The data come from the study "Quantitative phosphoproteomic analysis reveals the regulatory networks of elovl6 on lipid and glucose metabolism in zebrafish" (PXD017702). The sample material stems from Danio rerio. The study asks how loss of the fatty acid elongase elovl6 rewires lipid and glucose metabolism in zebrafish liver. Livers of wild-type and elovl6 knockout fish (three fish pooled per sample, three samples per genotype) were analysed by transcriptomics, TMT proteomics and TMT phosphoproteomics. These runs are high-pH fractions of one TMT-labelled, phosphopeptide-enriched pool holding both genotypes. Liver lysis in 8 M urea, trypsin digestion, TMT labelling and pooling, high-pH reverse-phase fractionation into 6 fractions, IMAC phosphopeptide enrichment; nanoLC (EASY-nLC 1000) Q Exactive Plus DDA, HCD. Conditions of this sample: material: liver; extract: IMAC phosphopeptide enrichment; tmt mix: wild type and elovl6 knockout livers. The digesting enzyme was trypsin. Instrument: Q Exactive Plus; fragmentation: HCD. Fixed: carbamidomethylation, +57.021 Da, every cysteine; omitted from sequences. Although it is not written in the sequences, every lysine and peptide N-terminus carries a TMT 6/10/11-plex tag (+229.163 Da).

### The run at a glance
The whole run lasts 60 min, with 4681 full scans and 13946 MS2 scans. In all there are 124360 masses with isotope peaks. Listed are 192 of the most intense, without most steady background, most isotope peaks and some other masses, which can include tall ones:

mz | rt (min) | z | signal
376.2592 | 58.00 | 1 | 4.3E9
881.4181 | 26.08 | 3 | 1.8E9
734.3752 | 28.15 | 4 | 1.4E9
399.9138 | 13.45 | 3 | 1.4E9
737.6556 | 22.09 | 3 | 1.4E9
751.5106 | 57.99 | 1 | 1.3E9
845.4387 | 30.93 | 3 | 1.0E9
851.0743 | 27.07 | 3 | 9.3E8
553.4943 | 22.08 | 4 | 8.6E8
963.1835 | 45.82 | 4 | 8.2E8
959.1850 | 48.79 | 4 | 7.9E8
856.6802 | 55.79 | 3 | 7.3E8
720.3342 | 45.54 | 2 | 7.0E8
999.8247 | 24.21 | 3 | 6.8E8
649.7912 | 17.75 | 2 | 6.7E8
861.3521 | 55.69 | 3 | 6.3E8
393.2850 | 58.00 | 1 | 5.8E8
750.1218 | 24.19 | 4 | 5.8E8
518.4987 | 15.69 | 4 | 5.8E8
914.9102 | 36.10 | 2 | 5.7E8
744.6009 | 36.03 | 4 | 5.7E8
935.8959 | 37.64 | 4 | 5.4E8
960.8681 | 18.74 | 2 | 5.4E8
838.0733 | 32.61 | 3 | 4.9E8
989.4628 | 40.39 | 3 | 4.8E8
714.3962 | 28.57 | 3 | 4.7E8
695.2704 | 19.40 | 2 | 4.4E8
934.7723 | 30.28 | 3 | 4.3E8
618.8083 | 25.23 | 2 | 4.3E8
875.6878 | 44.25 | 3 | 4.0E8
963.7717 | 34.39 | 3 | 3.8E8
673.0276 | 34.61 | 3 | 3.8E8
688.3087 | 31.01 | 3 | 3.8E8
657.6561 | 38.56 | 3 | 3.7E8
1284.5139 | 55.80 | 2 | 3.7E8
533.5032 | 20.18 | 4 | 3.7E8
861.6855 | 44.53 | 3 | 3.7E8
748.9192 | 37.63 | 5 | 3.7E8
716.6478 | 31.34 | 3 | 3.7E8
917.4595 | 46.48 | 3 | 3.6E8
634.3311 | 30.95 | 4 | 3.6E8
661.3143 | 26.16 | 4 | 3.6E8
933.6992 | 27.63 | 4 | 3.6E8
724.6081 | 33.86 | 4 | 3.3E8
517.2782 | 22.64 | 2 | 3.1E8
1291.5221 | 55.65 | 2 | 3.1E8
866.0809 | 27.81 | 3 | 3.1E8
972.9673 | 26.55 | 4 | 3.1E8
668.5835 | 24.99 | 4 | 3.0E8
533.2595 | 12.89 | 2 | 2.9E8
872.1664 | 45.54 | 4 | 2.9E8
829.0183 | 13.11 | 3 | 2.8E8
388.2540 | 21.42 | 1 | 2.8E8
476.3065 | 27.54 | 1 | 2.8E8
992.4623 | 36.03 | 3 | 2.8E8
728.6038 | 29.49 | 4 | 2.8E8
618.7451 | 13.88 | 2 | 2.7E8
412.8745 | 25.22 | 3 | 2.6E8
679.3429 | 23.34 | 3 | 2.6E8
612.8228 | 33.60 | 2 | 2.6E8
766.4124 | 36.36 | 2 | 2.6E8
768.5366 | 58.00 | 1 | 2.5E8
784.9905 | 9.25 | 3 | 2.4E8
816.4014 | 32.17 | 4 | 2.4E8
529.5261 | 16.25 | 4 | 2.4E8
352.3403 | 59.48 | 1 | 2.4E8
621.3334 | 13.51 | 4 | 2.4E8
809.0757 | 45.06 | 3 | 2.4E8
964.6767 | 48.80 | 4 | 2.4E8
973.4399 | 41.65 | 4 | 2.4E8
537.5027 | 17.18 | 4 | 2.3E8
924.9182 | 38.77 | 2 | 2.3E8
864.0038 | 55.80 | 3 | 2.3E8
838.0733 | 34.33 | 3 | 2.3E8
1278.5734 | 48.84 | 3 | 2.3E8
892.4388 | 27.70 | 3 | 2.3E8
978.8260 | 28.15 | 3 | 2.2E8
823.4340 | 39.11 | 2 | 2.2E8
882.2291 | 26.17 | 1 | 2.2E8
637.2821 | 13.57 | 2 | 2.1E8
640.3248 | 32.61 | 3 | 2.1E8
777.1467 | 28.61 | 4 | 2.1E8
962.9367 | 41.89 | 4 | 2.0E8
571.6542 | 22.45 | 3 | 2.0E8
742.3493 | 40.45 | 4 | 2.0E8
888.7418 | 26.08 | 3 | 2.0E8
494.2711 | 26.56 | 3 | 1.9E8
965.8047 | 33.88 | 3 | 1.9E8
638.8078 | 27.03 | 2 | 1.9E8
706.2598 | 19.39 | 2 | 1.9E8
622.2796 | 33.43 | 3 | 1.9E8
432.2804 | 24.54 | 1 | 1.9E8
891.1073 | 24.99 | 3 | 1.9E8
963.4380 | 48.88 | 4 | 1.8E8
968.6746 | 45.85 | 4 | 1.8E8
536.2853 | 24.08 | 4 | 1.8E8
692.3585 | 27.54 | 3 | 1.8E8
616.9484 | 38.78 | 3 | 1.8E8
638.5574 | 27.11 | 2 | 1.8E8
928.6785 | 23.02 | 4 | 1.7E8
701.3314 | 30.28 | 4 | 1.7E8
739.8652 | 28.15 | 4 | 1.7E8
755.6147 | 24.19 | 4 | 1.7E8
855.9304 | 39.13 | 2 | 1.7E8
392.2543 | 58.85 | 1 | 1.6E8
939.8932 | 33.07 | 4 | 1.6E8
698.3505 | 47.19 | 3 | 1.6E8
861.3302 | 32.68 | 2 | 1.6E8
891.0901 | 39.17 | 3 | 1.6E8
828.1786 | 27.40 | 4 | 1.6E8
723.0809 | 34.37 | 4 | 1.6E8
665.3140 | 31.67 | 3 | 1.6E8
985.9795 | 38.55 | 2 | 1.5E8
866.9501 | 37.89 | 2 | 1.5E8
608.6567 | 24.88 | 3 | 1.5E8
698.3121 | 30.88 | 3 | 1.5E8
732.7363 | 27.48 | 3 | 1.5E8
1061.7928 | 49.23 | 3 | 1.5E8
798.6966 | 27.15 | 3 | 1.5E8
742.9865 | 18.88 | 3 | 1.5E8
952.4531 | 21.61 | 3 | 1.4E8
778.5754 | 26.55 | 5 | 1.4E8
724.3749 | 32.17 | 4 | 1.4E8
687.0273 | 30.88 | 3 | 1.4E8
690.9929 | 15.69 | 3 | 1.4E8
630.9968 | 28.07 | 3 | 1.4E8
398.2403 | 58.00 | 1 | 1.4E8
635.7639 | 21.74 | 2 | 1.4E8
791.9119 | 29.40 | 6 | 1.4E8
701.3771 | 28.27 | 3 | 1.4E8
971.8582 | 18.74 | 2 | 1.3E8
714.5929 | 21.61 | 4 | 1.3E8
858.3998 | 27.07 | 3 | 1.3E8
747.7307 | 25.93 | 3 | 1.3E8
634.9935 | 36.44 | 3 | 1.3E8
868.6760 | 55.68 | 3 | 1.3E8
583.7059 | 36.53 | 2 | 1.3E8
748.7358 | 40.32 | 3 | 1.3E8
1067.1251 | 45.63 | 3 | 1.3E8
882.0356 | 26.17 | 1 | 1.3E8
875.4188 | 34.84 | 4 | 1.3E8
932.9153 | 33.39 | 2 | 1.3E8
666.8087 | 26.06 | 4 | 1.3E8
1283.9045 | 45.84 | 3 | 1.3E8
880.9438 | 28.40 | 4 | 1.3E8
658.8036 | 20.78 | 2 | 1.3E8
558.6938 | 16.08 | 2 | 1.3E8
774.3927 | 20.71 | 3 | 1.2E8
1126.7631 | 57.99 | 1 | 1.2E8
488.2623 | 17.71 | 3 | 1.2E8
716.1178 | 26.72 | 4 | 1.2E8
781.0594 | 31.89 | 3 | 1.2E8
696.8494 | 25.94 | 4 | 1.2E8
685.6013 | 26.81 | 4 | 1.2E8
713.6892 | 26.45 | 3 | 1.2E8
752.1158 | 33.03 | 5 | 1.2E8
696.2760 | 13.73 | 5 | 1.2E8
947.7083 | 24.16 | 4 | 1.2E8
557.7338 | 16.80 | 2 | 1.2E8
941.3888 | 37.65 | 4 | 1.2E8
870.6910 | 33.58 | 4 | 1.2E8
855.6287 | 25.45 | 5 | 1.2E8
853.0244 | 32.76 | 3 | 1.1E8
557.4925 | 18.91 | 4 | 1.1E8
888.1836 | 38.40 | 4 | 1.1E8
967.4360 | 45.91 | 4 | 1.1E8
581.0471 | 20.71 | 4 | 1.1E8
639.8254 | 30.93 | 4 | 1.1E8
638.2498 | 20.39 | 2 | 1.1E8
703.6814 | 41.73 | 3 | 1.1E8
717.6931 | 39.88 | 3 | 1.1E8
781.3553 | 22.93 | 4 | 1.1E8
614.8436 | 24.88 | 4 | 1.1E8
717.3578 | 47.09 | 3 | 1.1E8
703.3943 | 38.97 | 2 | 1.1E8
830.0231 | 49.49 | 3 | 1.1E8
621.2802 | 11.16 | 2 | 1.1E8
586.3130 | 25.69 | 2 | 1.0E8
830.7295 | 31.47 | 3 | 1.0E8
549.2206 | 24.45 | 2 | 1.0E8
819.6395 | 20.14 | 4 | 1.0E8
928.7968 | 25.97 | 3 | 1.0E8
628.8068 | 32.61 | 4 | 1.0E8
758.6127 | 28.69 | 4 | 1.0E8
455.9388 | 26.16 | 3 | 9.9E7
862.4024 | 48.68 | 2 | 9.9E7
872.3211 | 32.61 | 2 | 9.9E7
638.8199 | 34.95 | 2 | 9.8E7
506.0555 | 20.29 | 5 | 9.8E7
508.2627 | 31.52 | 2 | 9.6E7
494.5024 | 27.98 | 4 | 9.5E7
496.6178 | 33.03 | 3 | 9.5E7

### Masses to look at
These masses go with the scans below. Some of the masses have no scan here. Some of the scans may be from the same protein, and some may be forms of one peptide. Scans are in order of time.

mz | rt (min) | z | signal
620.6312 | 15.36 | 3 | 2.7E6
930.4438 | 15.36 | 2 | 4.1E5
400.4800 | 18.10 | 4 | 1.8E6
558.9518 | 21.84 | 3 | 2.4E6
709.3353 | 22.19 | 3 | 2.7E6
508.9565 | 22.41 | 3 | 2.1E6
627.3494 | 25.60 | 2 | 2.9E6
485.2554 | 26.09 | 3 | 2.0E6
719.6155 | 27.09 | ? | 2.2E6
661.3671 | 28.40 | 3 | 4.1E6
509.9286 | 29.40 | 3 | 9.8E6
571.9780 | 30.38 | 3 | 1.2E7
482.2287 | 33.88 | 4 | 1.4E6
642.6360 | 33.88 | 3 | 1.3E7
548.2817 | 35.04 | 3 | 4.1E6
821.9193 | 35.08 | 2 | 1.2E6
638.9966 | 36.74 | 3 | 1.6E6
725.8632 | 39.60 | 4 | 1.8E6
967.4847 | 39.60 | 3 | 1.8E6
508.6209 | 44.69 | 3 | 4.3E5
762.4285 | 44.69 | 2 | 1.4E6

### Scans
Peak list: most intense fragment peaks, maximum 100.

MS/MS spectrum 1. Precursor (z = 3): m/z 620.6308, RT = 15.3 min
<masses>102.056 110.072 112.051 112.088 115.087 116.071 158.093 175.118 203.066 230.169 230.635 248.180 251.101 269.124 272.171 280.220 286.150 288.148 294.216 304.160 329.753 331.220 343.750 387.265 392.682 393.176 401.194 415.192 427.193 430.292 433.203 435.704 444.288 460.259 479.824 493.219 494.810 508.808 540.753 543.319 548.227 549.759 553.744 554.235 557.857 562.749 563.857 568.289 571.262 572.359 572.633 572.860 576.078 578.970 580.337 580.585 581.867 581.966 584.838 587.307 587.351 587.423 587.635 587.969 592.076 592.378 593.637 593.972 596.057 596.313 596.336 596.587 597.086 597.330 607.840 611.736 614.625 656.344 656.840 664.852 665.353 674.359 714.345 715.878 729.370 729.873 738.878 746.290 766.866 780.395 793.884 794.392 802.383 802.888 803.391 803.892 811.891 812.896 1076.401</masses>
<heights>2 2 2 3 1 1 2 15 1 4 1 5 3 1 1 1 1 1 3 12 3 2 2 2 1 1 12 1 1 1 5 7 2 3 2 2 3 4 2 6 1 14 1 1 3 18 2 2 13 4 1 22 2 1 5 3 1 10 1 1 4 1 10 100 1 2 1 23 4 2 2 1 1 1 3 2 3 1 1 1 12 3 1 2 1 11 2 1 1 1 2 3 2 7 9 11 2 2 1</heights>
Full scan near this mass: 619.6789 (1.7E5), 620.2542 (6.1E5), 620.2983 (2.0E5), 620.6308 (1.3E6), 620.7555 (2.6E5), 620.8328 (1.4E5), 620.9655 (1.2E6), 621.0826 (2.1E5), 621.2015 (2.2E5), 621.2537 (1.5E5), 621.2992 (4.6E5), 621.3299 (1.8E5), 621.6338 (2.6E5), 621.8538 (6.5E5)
Fragment matches: 175.12 y1 | 304.16 y2 | 433.20 y3 | 548.23 y4 | 587.42 b1 | 294.22 b1^2+ | 343.75 b2^2+ | 387.27 b3^2+ | 444.29 b4^2+ | 508.81 b5^2+ | 714.35 b8^2+ | 158.09 y1-NH3 | 286.15 y2-H2O | 415.19 y3-H2O | 746.29 y6-H3PO4 | 1076.40 y9-H3PO4 | 543.32 b6-H3PO4^2+ | 607.84 b7-H3PO4^2+ | 665.35 b8-H3PO4^2+ | 729.87 b9-H3PO4^2+ | 794.39 b10-H3PO4^2+ | 587.97 p-H3PO4^3+ | 614.63 p-H2O^3+ | 102.06 E immonium | 112.09 R-NH3 immonium | 230.17 cleaved tag
Leading candidate: KVSNES[Phospho]EDEER - 0.99
Protein: WASP homolog-associated protein with actin, membranes and microtubules (whamm, A0AC58HW13)

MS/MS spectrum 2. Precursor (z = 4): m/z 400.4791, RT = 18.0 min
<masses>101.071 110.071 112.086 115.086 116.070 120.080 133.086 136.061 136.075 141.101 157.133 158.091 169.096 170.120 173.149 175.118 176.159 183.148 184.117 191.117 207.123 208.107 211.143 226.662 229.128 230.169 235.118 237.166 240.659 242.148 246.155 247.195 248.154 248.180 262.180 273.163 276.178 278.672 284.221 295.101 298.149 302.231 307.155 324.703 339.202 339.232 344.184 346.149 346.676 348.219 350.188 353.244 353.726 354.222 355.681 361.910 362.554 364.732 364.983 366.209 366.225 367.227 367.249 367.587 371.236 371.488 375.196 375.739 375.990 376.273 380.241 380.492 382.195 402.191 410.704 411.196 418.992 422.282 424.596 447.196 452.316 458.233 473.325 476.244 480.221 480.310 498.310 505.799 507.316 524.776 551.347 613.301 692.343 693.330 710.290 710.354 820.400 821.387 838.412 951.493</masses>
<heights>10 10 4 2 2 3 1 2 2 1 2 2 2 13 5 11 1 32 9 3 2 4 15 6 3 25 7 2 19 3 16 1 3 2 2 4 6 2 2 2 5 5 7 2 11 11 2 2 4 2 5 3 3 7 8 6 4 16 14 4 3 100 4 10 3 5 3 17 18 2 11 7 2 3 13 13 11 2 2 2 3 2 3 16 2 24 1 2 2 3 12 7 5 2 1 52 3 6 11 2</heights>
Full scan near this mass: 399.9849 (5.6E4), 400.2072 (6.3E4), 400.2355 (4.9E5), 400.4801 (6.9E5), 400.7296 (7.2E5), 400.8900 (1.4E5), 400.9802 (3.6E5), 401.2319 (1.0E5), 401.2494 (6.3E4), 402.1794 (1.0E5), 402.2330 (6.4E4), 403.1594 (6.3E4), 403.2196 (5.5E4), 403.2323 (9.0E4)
Fragment matches: 175.12 y1 | 246.16 y2 | 375.20 y3 | 476.24 y4 | 613.30 y5 | 307.16 y5^2+ | 710.35 y6 | 355.68 y6^2+ | 838.41 y7 | 951.49 y8 | 524.78 y9^2+ | 350.19 y9^3+ | 367.23 b1 | 184.12 b1^2+ | 480.31 b2 | 240.66 b2^2+ | 551.35 b3 | 276.18 b3^2+ | 324.70 b4^2+ | 158.09 y1-NH3 | 229.13 y2-NH3 | 458.23 y4-H2O | 298.15 y5-H2O^2+ | 692.34 y6-H2O | 693.33 y6-NH3 | 346.68 y6-H2O^2+ | 820.40 y7-H2O | 821.39 y7-NH3 | 410.70 y7-H2O^2+ | 411.20 y7-NH3^2+ | 339.23 a1 | 452.32 a2 | 141.10 AP-CO internal | 169.10 AP internal | 183.15 PI-CO internal | 207.12 PH-CO internal | 211.14 PI internal | 235.12 PH internal | 242.15 IQ internal | 339.20 PIQ internal | 101.07 Q immonium | 110.07 H immonium | 112.09 R-NH3 immonium | 230.17 cleaved tag
Leading candidate: HLAPIQPHTEAR - 0.99
Protein: Zinc finger protein 280C isoform X1 (znf280d, A0A8M2BDY8)

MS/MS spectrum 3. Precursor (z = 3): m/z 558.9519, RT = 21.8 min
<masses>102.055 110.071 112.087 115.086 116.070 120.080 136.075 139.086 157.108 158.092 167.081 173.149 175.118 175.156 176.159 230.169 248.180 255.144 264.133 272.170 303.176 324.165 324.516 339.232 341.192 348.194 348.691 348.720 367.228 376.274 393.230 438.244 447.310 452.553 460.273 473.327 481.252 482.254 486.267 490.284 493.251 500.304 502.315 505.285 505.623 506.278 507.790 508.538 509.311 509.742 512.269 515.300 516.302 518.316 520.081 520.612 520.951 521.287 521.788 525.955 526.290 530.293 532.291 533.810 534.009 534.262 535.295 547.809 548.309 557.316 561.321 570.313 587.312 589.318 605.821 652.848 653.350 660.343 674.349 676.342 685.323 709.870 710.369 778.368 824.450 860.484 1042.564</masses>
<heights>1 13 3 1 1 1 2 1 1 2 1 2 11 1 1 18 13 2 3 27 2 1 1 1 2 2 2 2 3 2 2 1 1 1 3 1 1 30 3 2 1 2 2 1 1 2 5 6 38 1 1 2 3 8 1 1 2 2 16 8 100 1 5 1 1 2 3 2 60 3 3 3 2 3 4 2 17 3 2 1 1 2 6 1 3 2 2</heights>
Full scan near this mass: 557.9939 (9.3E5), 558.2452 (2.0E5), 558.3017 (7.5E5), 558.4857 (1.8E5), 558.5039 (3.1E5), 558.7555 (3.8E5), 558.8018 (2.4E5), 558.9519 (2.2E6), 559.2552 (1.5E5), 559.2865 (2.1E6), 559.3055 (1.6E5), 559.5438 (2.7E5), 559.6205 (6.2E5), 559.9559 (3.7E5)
Fragment matches: 175.12 y1 | 272.17 y2 | 534.26 y4 | 367.23 b1 | 482.25 b2 | 157.11 y1-H2O | 158.09 y1-NH3 | 255.14 y2-NH3 | 339.23 a1 | 110.07 H immonium | 112.09 R-NH3 immonium | 120.08 F immonium | 230.17 cleaved tag
Leading candidate: HDSATLTWFDPR - 0.25
Protein: Titin isoform X1 (ttn.1, A0AC58GHJ4), if the peptide is right

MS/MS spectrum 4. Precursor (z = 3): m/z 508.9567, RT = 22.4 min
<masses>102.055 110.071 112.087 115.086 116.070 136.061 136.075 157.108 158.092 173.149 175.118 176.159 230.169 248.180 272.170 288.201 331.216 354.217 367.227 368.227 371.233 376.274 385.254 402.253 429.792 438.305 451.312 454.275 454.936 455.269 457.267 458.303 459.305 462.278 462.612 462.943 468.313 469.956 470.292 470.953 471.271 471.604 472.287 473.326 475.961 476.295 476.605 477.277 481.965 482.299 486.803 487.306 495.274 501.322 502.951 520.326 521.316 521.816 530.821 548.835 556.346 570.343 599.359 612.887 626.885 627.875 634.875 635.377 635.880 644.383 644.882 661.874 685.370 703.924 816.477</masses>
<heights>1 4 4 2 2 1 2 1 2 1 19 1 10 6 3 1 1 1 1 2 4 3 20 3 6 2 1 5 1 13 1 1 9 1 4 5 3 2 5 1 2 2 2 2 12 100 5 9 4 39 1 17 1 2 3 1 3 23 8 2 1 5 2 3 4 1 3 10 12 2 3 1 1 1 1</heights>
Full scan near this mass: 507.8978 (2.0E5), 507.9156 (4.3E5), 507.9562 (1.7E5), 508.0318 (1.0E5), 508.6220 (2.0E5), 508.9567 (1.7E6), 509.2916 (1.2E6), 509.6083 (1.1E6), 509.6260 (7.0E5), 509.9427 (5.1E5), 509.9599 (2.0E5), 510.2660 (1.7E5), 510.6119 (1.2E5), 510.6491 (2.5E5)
Fragment matches: 175.12 y1 | 288.20 y2 | 385.25 y3 | 331.22 b1 | 402.25 b2 | 501.32 b3 | 429.79 b4^2+ | 487.31 b5^2+ | 157.11 y1-H2O | 158.09 y1-NH3 | 368.23 y3-NH3 | 454.28 y4-H3PO4 | 548.84 y8-H3PO4^2+ | 521.82 b6-H3PO4^2+ | 570.34 b7-H3PO4^2+ | 626.89 b8-H3PO4^2+ | 473.33 a3 | 476.30 p-H3PO4^3+ | 502.95 p-H2O^3+ | 112.09 R-NH3 immonium | 230.17 cleaved tag
Leading candidate: TAVKDS[Phospho]PLR - 0.99
Protein: Zinc finger protein 148 (znf148, A0MS83)

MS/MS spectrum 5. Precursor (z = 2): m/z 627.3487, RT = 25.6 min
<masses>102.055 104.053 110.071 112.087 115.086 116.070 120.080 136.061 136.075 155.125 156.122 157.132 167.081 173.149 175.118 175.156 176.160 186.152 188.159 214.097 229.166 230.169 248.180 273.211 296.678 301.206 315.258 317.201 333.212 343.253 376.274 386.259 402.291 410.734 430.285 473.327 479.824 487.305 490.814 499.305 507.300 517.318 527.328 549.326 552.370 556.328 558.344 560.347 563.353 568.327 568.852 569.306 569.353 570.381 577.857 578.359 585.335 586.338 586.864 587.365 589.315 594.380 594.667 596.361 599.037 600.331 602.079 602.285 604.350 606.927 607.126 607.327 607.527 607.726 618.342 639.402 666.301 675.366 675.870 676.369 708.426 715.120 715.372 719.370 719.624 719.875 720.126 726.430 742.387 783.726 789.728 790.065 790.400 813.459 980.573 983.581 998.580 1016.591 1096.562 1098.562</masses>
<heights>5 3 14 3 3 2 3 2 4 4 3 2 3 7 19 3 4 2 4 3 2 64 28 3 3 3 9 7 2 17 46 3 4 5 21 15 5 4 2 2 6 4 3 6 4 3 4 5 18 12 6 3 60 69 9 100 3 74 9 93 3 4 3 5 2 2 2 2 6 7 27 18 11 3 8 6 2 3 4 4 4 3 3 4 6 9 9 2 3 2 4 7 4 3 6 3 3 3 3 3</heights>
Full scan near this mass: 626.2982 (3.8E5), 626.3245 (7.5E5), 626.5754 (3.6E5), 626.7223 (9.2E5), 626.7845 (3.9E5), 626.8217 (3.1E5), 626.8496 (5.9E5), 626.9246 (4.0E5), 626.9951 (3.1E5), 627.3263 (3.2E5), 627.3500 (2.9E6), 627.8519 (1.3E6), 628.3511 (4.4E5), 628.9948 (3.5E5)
Fragment matches: 376.27 y1 | 473.33 y2 | 570.38 y3 | 343.25 b1 | 430.29 b2 | 517.32 b3 | 552.37 y3-H2O | 639.40 y4-H3PO4 | 719.37 y4-H2O | 726.43 y5-H3PO4 | 813.46 y6-H3PO4 | 499.31 b3-H2O | 586.34 b4-H3PO4 | 666.30 b4-H2O | 315.26 a1 | 402.29 a2 | 578.36 p-H3PO4^2+ | 618.34 p-H2O^2+ | 230.17 cleaved tag
Leading candidate: LSSS[Phospho]PPK - 0.80
Protein: Ubiquitin carboxyl-terminal hydrolase 33 (usp33, A5PMR2), if the peptide is right

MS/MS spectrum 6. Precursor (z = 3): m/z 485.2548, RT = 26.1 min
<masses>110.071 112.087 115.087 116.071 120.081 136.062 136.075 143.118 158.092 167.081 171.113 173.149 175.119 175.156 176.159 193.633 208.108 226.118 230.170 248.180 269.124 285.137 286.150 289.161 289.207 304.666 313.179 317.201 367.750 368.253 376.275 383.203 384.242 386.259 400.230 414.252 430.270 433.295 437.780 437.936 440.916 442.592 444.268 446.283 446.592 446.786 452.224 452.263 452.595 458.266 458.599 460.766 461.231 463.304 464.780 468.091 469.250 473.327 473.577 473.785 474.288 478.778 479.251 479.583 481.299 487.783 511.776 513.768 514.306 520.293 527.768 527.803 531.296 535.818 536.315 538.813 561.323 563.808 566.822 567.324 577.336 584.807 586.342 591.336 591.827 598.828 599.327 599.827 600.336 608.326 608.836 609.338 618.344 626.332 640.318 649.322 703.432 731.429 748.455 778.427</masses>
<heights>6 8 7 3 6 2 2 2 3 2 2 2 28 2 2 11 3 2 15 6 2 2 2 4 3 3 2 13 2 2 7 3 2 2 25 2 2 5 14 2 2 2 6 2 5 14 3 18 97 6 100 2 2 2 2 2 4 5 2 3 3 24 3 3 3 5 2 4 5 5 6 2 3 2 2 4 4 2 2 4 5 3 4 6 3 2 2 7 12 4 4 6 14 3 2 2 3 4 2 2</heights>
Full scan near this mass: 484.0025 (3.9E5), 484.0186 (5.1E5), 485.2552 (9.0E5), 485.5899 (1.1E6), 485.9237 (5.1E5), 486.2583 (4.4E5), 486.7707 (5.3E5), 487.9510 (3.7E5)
Fragment matches: 175.12 y1 | 400.23 y3 | 317.20 b1 | 414.25 b2 | 561.32 b3 | 618.34 b4 | 731.43 b5 | 444.27 b6^2+ | 527.77 b7^2+ | 640.32 b9^2+ | 158.09 y1-NH3 | 286.15 y2-NH3 | 383.20 y3-NH3 | 469.25 y4-H3PO4 | 313.18 y5-H3PO4^2+ | 520.29 y9-H3PO4^2+ | 600.34 b4-H2O | 478.78 b7-H3PO4^2+ | 591.34 b9-H3PO4^2+ | 289.21 a1 | 386.26 a2 | 703.43 a5 | 452.60 p-H3PO4^3+ | 479.25 p-H2O^3+ | 479.58 p-NH3^3+ | 143.12 GI-CO internal | 171.11 GI internal | 226.12 PQ internal | 112.09 R-NH3 immonium | 120.08 F immonium | 230.17 cleaved tag
Leading candidate: SPFGIRS[Phospho]PQR - 0.99
Protein: Titin isoform X1 (ttn.1, A0AC58GHJ4)

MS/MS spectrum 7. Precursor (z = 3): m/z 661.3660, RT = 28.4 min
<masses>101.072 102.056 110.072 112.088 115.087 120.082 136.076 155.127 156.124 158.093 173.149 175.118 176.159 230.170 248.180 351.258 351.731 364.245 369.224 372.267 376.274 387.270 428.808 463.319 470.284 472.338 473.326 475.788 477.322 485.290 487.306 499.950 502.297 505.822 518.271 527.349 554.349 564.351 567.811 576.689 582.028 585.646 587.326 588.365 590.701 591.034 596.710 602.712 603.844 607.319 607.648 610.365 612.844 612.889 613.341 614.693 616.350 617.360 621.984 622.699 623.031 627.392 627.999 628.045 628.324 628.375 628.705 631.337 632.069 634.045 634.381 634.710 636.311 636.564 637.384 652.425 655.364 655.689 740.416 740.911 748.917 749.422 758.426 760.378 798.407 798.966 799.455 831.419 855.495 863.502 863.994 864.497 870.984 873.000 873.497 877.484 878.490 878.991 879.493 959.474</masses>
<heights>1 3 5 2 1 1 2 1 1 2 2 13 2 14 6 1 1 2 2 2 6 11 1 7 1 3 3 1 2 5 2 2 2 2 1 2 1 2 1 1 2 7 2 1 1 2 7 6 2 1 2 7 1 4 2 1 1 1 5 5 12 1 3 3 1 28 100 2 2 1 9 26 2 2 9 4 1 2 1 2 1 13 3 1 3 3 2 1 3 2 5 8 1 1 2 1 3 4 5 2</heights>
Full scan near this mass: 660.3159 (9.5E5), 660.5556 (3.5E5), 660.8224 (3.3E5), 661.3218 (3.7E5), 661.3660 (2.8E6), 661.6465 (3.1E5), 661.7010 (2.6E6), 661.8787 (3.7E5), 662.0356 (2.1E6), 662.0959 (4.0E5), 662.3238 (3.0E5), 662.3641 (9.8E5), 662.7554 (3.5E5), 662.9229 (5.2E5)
Fragment matches: 175.12 y1 | 387.27 y3 | 502.30 y4 | 631.34 y5 | 760.38 y6 | 831.42 y7 | 959.47 y8 | 372.27 b2^2+ | 428.81 b3^2+ | 798.41 b9^2+ | 158.09 y1-NH3 | 463.32 b4-H3PO4^2+ | 527.35 b5-H3PO4^2+ | 627.39 b7-H3PO4^2+ | 749.42 b9-H3PO4^2+ | 855.50 b11-H3PO4^2+ | 628.71 p-H3PO4^3+ | 655.36 p-H2O^3+ | 655.69 p-NH3^3+ | 101.07 Q immonium | 102.06 E immonium | 112.09 R-NH3 immonium | 230.17 cleaved tag
Leading candidate: KRLS[Phospho]QAEEDVIR - 0.99
Protein: WD repeat-containing protein 26 (wdr26, Q5SP67)

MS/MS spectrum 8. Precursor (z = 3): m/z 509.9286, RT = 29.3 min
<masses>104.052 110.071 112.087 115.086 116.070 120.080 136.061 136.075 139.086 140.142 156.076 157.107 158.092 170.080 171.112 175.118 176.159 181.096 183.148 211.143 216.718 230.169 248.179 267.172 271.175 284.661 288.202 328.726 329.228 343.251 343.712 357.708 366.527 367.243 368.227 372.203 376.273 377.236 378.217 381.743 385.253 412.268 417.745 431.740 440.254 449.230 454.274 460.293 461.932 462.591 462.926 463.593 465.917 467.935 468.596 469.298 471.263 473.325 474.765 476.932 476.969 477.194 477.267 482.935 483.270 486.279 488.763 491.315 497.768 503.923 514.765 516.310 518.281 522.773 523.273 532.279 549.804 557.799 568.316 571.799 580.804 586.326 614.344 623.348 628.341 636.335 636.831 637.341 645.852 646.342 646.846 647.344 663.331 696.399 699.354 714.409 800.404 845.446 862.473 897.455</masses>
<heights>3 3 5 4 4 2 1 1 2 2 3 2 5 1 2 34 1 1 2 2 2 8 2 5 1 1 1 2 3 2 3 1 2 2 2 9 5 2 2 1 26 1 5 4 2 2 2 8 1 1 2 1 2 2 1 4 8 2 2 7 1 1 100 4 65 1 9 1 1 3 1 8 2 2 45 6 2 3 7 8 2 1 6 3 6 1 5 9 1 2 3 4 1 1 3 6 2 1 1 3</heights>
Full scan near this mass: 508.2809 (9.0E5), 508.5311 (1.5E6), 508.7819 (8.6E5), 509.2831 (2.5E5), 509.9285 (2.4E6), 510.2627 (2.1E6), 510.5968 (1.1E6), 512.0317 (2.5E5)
Fragment matches: 175.12 y1 | 288.20 y2 | 385.25 y3 | 377.24 b1 | 267.17 b2^2+ | 862.47 b5 | 431.74 b5^2+ | 488.76 b6^2+ | 157.11 y1-H2O | 158.09 y1-NH3 | 271.18 y2-NH3 | 367.24 y3-H2O | 368.23 y3-NH3 | 454.27 y4-H3PO4 | 568.32 y5-H3PO4 | 284.66 y5-H3PO4^2+ | 699.35 y6-H3PO4 | 800.40 y7-H3PO4 | 897.46 y8-H3PO4 | 449.23 y8-H3PO4^2+ | 516.31 b2-NH3 | 714.41 b4-NH3 | 357.71 b4-NH3^2+ | 845.45 b5-NH3 | 523.27 b7-H3PO4^2+ | 571.80 b8-H3PO4^2+ | 628.34 b9-H3PO4^2+ | 477.27 p-H3PO4^3+ | 503.92 p-H2O^3+ | 183.15 PL-CO internal | 211.14 PL internal | 104.05 M immonium | 112.09 R-NH3 immonium | 120.08 F immonium | 230.17 cleaved tag
Leading candidate: FRPTMNS[Phospho]PLR - 0.99
Protein: Zinc finger protein 148 (znf148, A0MS83)

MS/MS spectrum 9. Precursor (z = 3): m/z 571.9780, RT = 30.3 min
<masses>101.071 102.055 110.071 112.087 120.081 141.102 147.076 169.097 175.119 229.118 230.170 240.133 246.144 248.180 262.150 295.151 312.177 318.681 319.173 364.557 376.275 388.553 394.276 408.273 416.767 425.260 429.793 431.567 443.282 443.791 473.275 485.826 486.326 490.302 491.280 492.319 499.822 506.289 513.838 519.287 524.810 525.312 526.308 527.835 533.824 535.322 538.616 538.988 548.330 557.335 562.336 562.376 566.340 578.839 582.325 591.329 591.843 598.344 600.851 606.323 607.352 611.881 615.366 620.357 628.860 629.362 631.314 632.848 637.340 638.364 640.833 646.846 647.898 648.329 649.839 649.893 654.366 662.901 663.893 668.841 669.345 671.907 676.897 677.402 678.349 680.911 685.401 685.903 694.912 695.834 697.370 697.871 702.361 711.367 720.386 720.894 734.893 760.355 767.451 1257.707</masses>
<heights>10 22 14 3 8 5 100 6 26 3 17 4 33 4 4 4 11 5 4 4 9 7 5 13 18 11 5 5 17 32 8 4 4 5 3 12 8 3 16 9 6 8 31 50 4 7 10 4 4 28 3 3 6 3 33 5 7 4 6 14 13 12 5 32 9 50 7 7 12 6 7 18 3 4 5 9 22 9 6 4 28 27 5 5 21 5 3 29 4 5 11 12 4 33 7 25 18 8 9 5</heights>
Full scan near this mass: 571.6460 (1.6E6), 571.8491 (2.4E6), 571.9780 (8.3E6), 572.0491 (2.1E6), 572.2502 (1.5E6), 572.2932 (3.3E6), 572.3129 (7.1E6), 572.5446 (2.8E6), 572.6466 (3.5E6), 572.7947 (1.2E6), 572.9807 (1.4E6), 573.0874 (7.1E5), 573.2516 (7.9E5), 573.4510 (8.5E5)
Fragment matches: 147.08 y1 | 246.14 y2 | 606.32 b6^2+ | 649.84 b7^2+ | 678.35 b8^2+ | 734.89 b9^2+ | 229.12 y2-NH3 | 443.28 b4-H3PO4^2+ | 499.82 b5-H3PO4^2+ | 557.34 b6-H3PO4^2+ | 600.85 b7-H3PO4^2+ | 640.83 b7-H2O^2+ | 1257.71 b8-H3PO4 | 629.36 b8-H3PO4^2+ | 669.35 b8-H2O^2+ | 685.90 b9-H3PO4^2+ | 101.07 Q immonium | 230.17 cleaved tag
Leading candidate: KQTS[Phospho]IDSGIVQ - 0.80; alternatively KQT[Phospho]SIDSGIVQ - 0.20
The peaks do not settle the modification site.
Protein: Dedicator of cytokinesis protein 1 isoform X1 (dock1, A0AC58GW59)

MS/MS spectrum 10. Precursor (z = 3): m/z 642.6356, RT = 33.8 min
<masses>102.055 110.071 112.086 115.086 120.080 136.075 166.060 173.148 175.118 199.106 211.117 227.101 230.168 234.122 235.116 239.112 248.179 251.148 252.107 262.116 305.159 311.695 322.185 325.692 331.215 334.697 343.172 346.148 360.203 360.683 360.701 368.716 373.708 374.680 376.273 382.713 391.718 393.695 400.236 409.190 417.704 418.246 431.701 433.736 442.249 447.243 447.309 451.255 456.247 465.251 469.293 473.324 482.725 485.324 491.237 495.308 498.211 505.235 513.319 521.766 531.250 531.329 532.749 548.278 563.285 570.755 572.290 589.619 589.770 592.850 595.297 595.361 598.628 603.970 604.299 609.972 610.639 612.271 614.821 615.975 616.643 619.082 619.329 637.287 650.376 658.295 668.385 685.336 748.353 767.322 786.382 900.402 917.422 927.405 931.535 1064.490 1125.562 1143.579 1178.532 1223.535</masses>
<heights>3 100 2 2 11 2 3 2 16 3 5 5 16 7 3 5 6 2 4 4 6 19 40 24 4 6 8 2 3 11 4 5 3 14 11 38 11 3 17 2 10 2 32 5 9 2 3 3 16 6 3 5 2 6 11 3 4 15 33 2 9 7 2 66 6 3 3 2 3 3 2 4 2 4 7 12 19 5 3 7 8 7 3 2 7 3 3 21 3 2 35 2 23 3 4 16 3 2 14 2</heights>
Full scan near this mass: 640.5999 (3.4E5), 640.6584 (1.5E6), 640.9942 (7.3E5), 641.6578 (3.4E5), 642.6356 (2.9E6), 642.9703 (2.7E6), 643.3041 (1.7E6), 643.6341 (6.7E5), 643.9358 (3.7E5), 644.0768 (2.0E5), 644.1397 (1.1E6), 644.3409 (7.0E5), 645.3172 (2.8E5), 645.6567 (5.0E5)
Fragment matches: 175.12 y1 | 322.19 y2 | 548.28 y4 | 685.34 y5 | 343.17 y5^2+ | 786.38 y6 | 393.70 y6^2+ | 917.42 y7 | 1064.49 y8 | 532.75 y8^2+ | 1178.53 y9 | 589.77 y9^2+ | 658.30 y10^2+ | 331.22 b1 | 498.21 b2 | 748.35 b4 | 374.68 b4^2+ | 431.70 b5^2+ | 505.24 b6^2+ | 570.76 b7^2+ | 305.16 y2-NH3 | 531.25 y4-NH3 | 900.40 y7-NH3 | 400.24 b2-H3PO4 | 513.32 b3-H3PO4 | 650.38 b4-H3PO4 | 325.69 b4-H3PO4^2+ | 382.71 b5-H3PO4^2+ | 456.25 b6-H3PO4^2+ | 521.77 b7-H3PO4^2+ | 1143.58 b8-H3PO4 | 1223.54 b8-H2O | 572.29 b8-H3PO4^2+ | 612.27 b8-H2O^2+ | 609.97 p-H3PO4^3+ | 199.11 PE-CO internal | 211.12 TH-CO internal | 227.10 PE internal | 234.12 NF-CO internal | 235.12 HP internal | 239.11 TH internal | 251.15 IH internal | 252.11 HN internal | 262.12 NF internal | 102.06 E immonium | 110.07 H immonium | 112.09 R-NH3 immonium | 120.08 F immonium | 230.17 cleaved tag
Leading candidate: TS[Phospho]IHNFMTHPEFR - 0.90; alternatively T[Phospho]SIHNFMTHPEFR - 0.10
The peaks do not settle the modification site.
Protein: Plasma membrane calcium-transporting ATPase 1 isoform X1 (atp2b1a, A0AC58J5Q6)

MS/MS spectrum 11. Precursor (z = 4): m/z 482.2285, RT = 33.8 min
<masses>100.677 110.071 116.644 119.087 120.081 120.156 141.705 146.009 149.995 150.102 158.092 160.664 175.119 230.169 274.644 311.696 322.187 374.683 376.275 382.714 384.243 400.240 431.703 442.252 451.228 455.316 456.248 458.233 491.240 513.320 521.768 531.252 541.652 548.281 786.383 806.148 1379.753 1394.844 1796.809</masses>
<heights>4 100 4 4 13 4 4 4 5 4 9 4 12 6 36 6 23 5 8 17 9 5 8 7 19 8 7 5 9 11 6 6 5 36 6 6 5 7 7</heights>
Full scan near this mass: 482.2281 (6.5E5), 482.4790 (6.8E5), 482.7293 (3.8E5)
The same neutral mass as scan 10, at another charge and at about the same time. A modification may sit on another residue here, which would move the fragments between the two sites. Shared peaks include that scan's b4^2+, b5^2+, y1, y2, y4 and y6.
Fragment matches: 175.12 y1 | 322.19 y2 | 451.23 y3 | 548.28 y4 | 274.64 y4^2+ | 786.38 y6 | 374.68 b4^2+ | 431.70 b5^2+ | 158.09 y1-NH3 | 531.25 y4-NH3 | 400.24 b2-H3PO4 | 513.32 b3-H3PO4 | 382.71 b5-H3PO4^2+ | 456.25 b6-H3PO4^2+ | 521.77 b7-H3PO4^2+ | 110.07 H immonium | 120.08 F immonium | 230.17 cleaved tag
Leading candidate: T[Phospho]SIHNFMTHPEFR - 0.60; alternatively TS[Phospho]IHNFMTHPEFR - 0.35
The peaks do not settle the modification site.
Protein: Plasma membrane calcium-transporting ATPase 1 isoform X1 (atp2b1a, A0AC58J5Q6)

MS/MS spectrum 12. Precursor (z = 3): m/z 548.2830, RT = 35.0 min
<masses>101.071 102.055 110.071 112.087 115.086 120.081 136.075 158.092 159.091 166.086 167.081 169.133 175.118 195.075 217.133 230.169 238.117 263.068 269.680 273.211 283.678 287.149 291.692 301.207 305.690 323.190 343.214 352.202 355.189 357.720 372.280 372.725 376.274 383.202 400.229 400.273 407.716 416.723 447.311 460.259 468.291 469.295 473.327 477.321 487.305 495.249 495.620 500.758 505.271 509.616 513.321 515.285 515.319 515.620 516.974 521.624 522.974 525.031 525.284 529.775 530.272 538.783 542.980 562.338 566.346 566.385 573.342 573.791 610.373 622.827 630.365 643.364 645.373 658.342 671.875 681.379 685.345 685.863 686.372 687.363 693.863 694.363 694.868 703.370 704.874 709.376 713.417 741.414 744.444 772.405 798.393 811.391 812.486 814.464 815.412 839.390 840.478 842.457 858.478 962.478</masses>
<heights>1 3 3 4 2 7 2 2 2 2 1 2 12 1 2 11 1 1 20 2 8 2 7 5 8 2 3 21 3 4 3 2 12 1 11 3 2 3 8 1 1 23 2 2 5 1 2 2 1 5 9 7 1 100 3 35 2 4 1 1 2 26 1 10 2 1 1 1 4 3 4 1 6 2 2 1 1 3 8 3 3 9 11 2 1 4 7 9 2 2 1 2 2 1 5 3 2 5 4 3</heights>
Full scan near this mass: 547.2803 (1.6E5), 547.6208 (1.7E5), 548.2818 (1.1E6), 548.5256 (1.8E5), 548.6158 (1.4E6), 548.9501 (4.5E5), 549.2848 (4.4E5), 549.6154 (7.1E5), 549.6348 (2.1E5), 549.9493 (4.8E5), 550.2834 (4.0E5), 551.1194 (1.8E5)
Fragment matches: 175.12 y1 | 400.23 y3 | 352.20 y5^2+ | 416.72 y6^2+ | 538.78 y8^2+ | 301.21 b1 | 400.27 b2 | 811.39 b5 | 158.09 y1-NH3 | 383.20 y3-NH3 | 686.37 y5-NH3 | 815.41 y6-NH3 | 407.72 y6-H2O^2+ | 962.48 y7-NH3 | 529.78 y8-H2O^2+ | 530.27 y8-NH3^2+ | 622.83 y10-H3PO4^2+ | 469.30 b3-H3PO4 | 566.35 b4-H3PO4 | 713.42 b5-H3PO4 | 842.46 b6-H3PO4 | 273.21 a1 | 372.28 a2 | 515.62 p-H3PO4^3+ | 101.07 Q immonium | 102.06 E immonium | 112.09 R-NH3 immonium | 120.08 F immonium | 230.17 cleaved tag
Leading candidate: AVS[Phospho]PFEFRPQR - 0.99
Protein: Zinc finger protein 511 (znf511, Q7ZZ00)

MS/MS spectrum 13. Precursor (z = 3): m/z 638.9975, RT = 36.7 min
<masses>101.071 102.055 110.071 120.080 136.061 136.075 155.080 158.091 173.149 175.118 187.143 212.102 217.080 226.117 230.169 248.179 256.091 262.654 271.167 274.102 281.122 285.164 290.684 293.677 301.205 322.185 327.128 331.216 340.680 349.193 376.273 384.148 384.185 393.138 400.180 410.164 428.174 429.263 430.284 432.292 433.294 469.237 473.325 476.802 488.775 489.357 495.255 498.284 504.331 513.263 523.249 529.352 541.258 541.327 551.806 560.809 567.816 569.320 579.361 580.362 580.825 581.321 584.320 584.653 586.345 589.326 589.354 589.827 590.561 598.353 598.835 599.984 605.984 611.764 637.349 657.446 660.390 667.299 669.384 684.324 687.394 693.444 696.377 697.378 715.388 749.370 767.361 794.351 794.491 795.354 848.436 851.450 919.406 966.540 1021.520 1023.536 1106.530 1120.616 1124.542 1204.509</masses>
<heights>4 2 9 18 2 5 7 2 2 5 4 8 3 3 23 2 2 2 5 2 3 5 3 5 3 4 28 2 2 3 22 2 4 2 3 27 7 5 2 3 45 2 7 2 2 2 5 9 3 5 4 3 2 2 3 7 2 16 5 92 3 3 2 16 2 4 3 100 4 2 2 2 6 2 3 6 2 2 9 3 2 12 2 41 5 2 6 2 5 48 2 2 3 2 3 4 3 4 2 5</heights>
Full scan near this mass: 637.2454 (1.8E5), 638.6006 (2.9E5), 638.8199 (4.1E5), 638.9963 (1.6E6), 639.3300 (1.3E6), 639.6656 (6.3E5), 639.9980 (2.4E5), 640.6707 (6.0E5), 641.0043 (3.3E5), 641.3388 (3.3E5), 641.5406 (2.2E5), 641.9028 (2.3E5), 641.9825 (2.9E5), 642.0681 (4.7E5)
Fragment matches: 376.27 y1 | 433.29 y2 | 580.36 y3 | 290.68 y3^2+ | 693.44 y4 | 794.49 y5 | 966.54 y7 | 1120.62 y9 | 560.81 y9^2+ | 301.21 b1 | 429.26 b2 | 667.30 b4 | 795.35 b5 | 551.81 y9-H2O^2+ | 498.28 b3-H3PO4 | 569.32 b4-H3PO4 | 697.38 b5-H3PO4 | 851.45 b7-H3PO4 | 1124.54 b10-H3PO4 | 1204.51 b10-H2O | 767.36 a5 | 155.08 PG internal | 212.10 PGG internal | 217.08 DT internal | 226.12 QP internal | 256.09 GDT-H2O internal | 274.10 GDT internal | 327.13 PGGD internal | 428.17 PGGDT internal | 541.26 PGGDTI internal | 101.07 Q immonium | 120.08 F immonium | 230.17 cleaved tag
Leading candidate: AQS[Phospho]AQPGGDTIFGK - 0.99
Protein: Histidine triad nucleotide-binding protein 1 (hint1, Q642J0)

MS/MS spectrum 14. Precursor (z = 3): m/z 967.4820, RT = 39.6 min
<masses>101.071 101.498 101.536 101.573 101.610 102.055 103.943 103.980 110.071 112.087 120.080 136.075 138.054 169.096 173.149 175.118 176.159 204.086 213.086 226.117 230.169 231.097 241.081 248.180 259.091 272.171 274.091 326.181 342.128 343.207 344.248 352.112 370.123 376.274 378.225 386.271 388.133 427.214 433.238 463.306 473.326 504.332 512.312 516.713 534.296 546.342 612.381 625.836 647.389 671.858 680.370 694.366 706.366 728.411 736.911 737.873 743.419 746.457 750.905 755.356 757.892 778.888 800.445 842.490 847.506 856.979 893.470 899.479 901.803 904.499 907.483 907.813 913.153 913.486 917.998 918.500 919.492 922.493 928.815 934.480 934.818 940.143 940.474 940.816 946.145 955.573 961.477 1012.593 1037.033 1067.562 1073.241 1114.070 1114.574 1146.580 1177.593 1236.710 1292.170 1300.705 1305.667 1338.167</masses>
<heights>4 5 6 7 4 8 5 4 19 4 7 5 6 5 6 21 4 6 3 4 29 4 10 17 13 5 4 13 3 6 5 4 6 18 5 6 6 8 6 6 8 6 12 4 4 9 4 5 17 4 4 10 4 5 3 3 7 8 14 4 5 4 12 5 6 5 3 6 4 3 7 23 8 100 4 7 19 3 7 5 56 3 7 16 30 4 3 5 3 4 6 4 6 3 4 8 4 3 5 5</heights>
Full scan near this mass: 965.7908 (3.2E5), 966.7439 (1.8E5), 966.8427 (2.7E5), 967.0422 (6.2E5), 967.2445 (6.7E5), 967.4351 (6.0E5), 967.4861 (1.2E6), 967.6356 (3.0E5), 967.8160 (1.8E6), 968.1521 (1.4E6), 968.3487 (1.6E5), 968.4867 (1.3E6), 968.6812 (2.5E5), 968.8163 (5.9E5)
Fragment matches: 175.12 y1 | 343.21 y3 | 612.38 y6 | 743.42 y7 | 842.49 y8 | 955.57 y9 | 1300.71 y12 | 386.27 b1 | 427.21 b5^2+ | 326.18 y3-NH3 | 1236.71 y12-CH4SO | 778.89 y14-H2O^2+ | 512.31 b3-H3PO4 | 378.23 b5-H3PO4^2+ | 671.86 b10-H3PO4^2+ | 934.82 p-H3PO4^3+ | 946.15 p-CH4SO^3+ | 961.48 p-H2O^3+ | 101.07 Q immonium | 112.09 R-NH3 immonium | 120.08 F immonium | 230.17 cleaved tag
Leading candidate: RGS[Phospho]SRPQFTNCPTM[Oxidation]IVMVGLPAR - 0.60; alternatively RGSS[Phospho]RPQFTNCPTM[Oxidation]IVMVGLPAR - 0.40
The peaks do not settle the modification site.
Protein: 6-phosphofructo-2-kinase/fructose-2, 6-bisphosphatase 1 isoform X1 (pfkfb1, A2AR70)

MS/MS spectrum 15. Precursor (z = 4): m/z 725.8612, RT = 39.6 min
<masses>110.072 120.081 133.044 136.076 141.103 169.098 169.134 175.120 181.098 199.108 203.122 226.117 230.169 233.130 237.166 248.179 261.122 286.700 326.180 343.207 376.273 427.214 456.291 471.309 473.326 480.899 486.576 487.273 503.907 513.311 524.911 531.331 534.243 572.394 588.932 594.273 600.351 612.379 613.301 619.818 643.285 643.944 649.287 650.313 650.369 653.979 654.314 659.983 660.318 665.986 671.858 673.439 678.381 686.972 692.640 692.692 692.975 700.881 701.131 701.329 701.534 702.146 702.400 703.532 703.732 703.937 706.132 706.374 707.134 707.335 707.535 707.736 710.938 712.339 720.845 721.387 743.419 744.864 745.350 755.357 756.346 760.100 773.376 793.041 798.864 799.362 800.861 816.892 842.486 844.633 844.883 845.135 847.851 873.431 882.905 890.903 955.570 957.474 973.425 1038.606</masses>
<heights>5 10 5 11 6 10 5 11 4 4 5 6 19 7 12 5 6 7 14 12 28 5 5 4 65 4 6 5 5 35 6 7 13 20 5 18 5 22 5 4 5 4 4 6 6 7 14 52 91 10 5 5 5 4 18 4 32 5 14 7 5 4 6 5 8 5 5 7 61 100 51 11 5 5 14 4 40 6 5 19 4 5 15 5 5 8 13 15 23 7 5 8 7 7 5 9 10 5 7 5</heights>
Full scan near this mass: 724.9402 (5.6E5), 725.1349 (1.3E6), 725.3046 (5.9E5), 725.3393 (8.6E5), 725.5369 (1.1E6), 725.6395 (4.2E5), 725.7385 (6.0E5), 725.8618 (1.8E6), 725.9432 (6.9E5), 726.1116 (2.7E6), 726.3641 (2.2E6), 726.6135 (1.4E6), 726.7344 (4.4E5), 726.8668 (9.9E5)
Fragment matches: 175.12 y1 | 343.21 y3 | 456.29 y4 | 513.31 y5 | 612.38 y6 | 743.42 y7 | 842.49 y8 | 955.57 y9 | 427.21 b5^2+ | 613.30 b8^2+ | 720.85 b10^2+ | 480.90 b10^3+ | 800.86 b11^2+ | 534.24 b11^3+ | 973.43 b14^2+ | 649.29 b14^3+ | 326.18 y3-NH3 | 1038.61 y10-CH4SO | 671.86 b10-H3PO4^2+ | 712.34 b10-NH3^2+ | 890.90 b13-H2O^2+ | 120.08 F immonium | 133.04 C(cam) immonium | 230.17 cleaved tag
Leading candidate: RGSS[Phospho]RPQFTNCPTM[Oxidation]IVMVGLPAR - 0.50; alternatively RGS[Phospho]SRPQFTNCPTM[Oxidation]IVMVGLPAR - 0.50
The peaks do not settle the modification site.
Protein: 6-phosphofructo-2-kinase/fructose-2, 6-bisphosphatase 1 isoform X1 (pfkfb1, A2AR70)

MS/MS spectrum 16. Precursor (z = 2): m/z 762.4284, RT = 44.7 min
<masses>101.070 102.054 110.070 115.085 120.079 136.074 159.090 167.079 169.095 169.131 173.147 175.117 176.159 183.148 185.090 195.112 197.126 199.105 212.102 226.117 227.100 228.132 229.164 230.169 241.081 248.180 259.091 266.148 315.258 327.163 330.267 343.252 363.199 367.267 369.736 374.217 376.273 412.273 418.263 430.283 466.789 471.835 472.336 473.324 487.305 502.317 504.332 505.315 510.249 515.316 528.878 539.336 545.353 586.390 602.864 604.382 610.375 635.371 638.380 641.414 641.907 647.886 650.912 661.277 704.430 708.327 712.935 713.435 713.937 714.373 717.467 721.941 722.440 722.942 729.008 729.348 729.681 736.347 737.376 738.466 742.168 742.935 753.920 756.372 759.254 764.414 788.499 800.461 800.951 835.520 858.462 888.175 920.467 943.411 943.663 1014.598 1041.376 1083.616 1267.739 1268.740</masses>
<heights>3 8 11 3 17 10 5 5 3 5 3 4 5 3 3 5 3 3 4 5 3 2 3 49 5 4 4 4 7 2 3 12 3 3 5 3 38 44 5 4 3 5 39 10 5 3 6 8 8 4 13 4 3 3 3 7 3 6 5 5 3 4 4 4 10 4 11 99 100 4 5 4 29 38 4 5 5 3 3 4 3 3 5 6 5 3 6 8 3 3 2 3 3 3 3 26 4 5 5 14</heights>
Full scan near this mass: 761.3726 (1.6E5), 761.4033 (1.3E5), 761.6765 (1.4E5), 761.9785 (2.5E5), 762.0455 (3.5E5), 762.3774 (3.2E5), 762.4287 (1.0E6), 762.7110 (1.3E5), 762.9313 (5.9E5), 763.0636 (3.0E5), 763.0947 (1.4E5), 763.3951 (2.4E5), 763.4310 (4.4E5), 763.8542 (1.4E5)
Fragment matches: 376.27 y1 | 505.32 y2 | 604.38 y3 | 717.47 y4 | 788.50 y5 | 1014.60 y7 | 343.25 b1 | 510.25 b2 | 736.35 b4 | 920.47 b6 | 487.31 y2-H2O | 1083.62 y8-H3PO4 | 412.27 b2-H3PO4 | 315.26 a1 | 713.44 p-H3PO4^2+ | 102.05 E immonium | 230.17 cleaved tag | 713.94 p-H3PO4^2+ isotope
Leading candidate: IS[Phospho]PEALVEK - 0.99
Protein: Exopolyphosphatase PRUNE1 (prune, E7F6P6)

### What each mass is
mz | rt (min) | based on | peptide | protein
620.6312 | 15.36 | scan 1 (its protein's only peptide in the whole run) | KVSNES[Phospho]EDEER | whamm (rests on one peptide)
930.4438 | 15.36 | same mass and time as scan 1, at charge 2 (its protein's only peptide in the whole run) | KVSNES[Phospho]EDEER | whamm (rests on one peptide)
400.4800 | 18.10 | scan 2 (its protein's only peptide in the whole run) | HLAPIQPHTEAR | znf280d (rests on one peptide)
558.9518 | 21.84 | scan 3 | HDSATLTWFDPR (only a guess) | ttn.1, if the peptide is right
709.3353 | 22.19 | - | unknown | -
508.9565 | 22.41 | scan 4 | TAVKDS[Phospho]PLR | znf148
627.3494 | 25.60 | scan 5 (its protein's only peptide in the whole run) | LSSS[Phospho]PPK (uncertain) | usp33, if the peptide is right (rests on one peptide)
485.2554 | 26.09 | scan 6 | SPFGIRS[Phospho]PQR | ttn.1
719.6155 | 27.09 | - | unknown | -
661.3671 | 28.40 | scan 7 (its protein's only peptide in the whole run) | KRLS[Phospho]QAEEDVIR | wdr26 (rests on one peptide)
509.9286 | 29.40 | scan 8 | FRPTMNS[Phospho]PLR | znf148
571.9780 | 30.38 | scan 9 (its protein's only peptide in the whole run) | KQTS[Phospho]IDSGIVQ (site uncertain) | dock1 (rests on one peptide)
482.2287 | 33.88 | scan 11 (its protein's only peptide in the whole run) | T[Phospho]SIHNFMTHPEFR (site uncertain) | atp2b1a (rests on one peptide)
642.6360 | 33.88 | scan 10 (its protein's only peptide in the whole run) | TS[Phospho]IHNFMTHPEFR (site uncertain) | atp2b1a (rests on one peptide)
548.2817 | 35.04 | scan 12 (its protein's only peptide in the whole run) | AVS[Phospho]PFEFRPQR | znf511 (rests on one peptide)
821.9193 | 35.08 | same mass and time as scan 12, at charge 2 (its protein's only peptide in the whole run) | AVS[Phospho]PFEFRPQR | znf511 (rests on one peptide)
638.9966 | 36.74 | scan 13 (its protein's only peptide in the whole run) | AQS[Phospho]AQPGGDTIFGK | hint1 (rests on one peptide)
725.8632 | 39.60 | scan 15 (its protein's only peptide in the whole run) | RGSS[Phospho]RPQFTNCPTM[Oxidation]IVMVGLPAR (site uncertain) | pfkfb1 (rests on one peptide)
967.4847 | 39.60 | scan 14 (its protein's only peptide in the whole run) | RGS[Phospho]SRPQFTNCPTM[Oxidation]IVMVGLPAR (site uncertain) | pfkfb1 (rests on one peptide)
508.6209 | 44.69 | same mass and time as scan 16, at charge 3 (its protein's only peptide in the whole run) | IS[Phospho]PEALVEK | prune (rests on one peptide)
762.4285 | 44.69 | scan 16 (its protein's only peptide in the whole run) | IS[Phospho]PEALVEK | prune (rests on one peptide)

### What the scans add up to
- Scans 4 and 8: 2 peptides of Zinc finger protein 148 (znf148, A0MS83). These scans cover residues 297-305 and 677-686 of its 808 residues.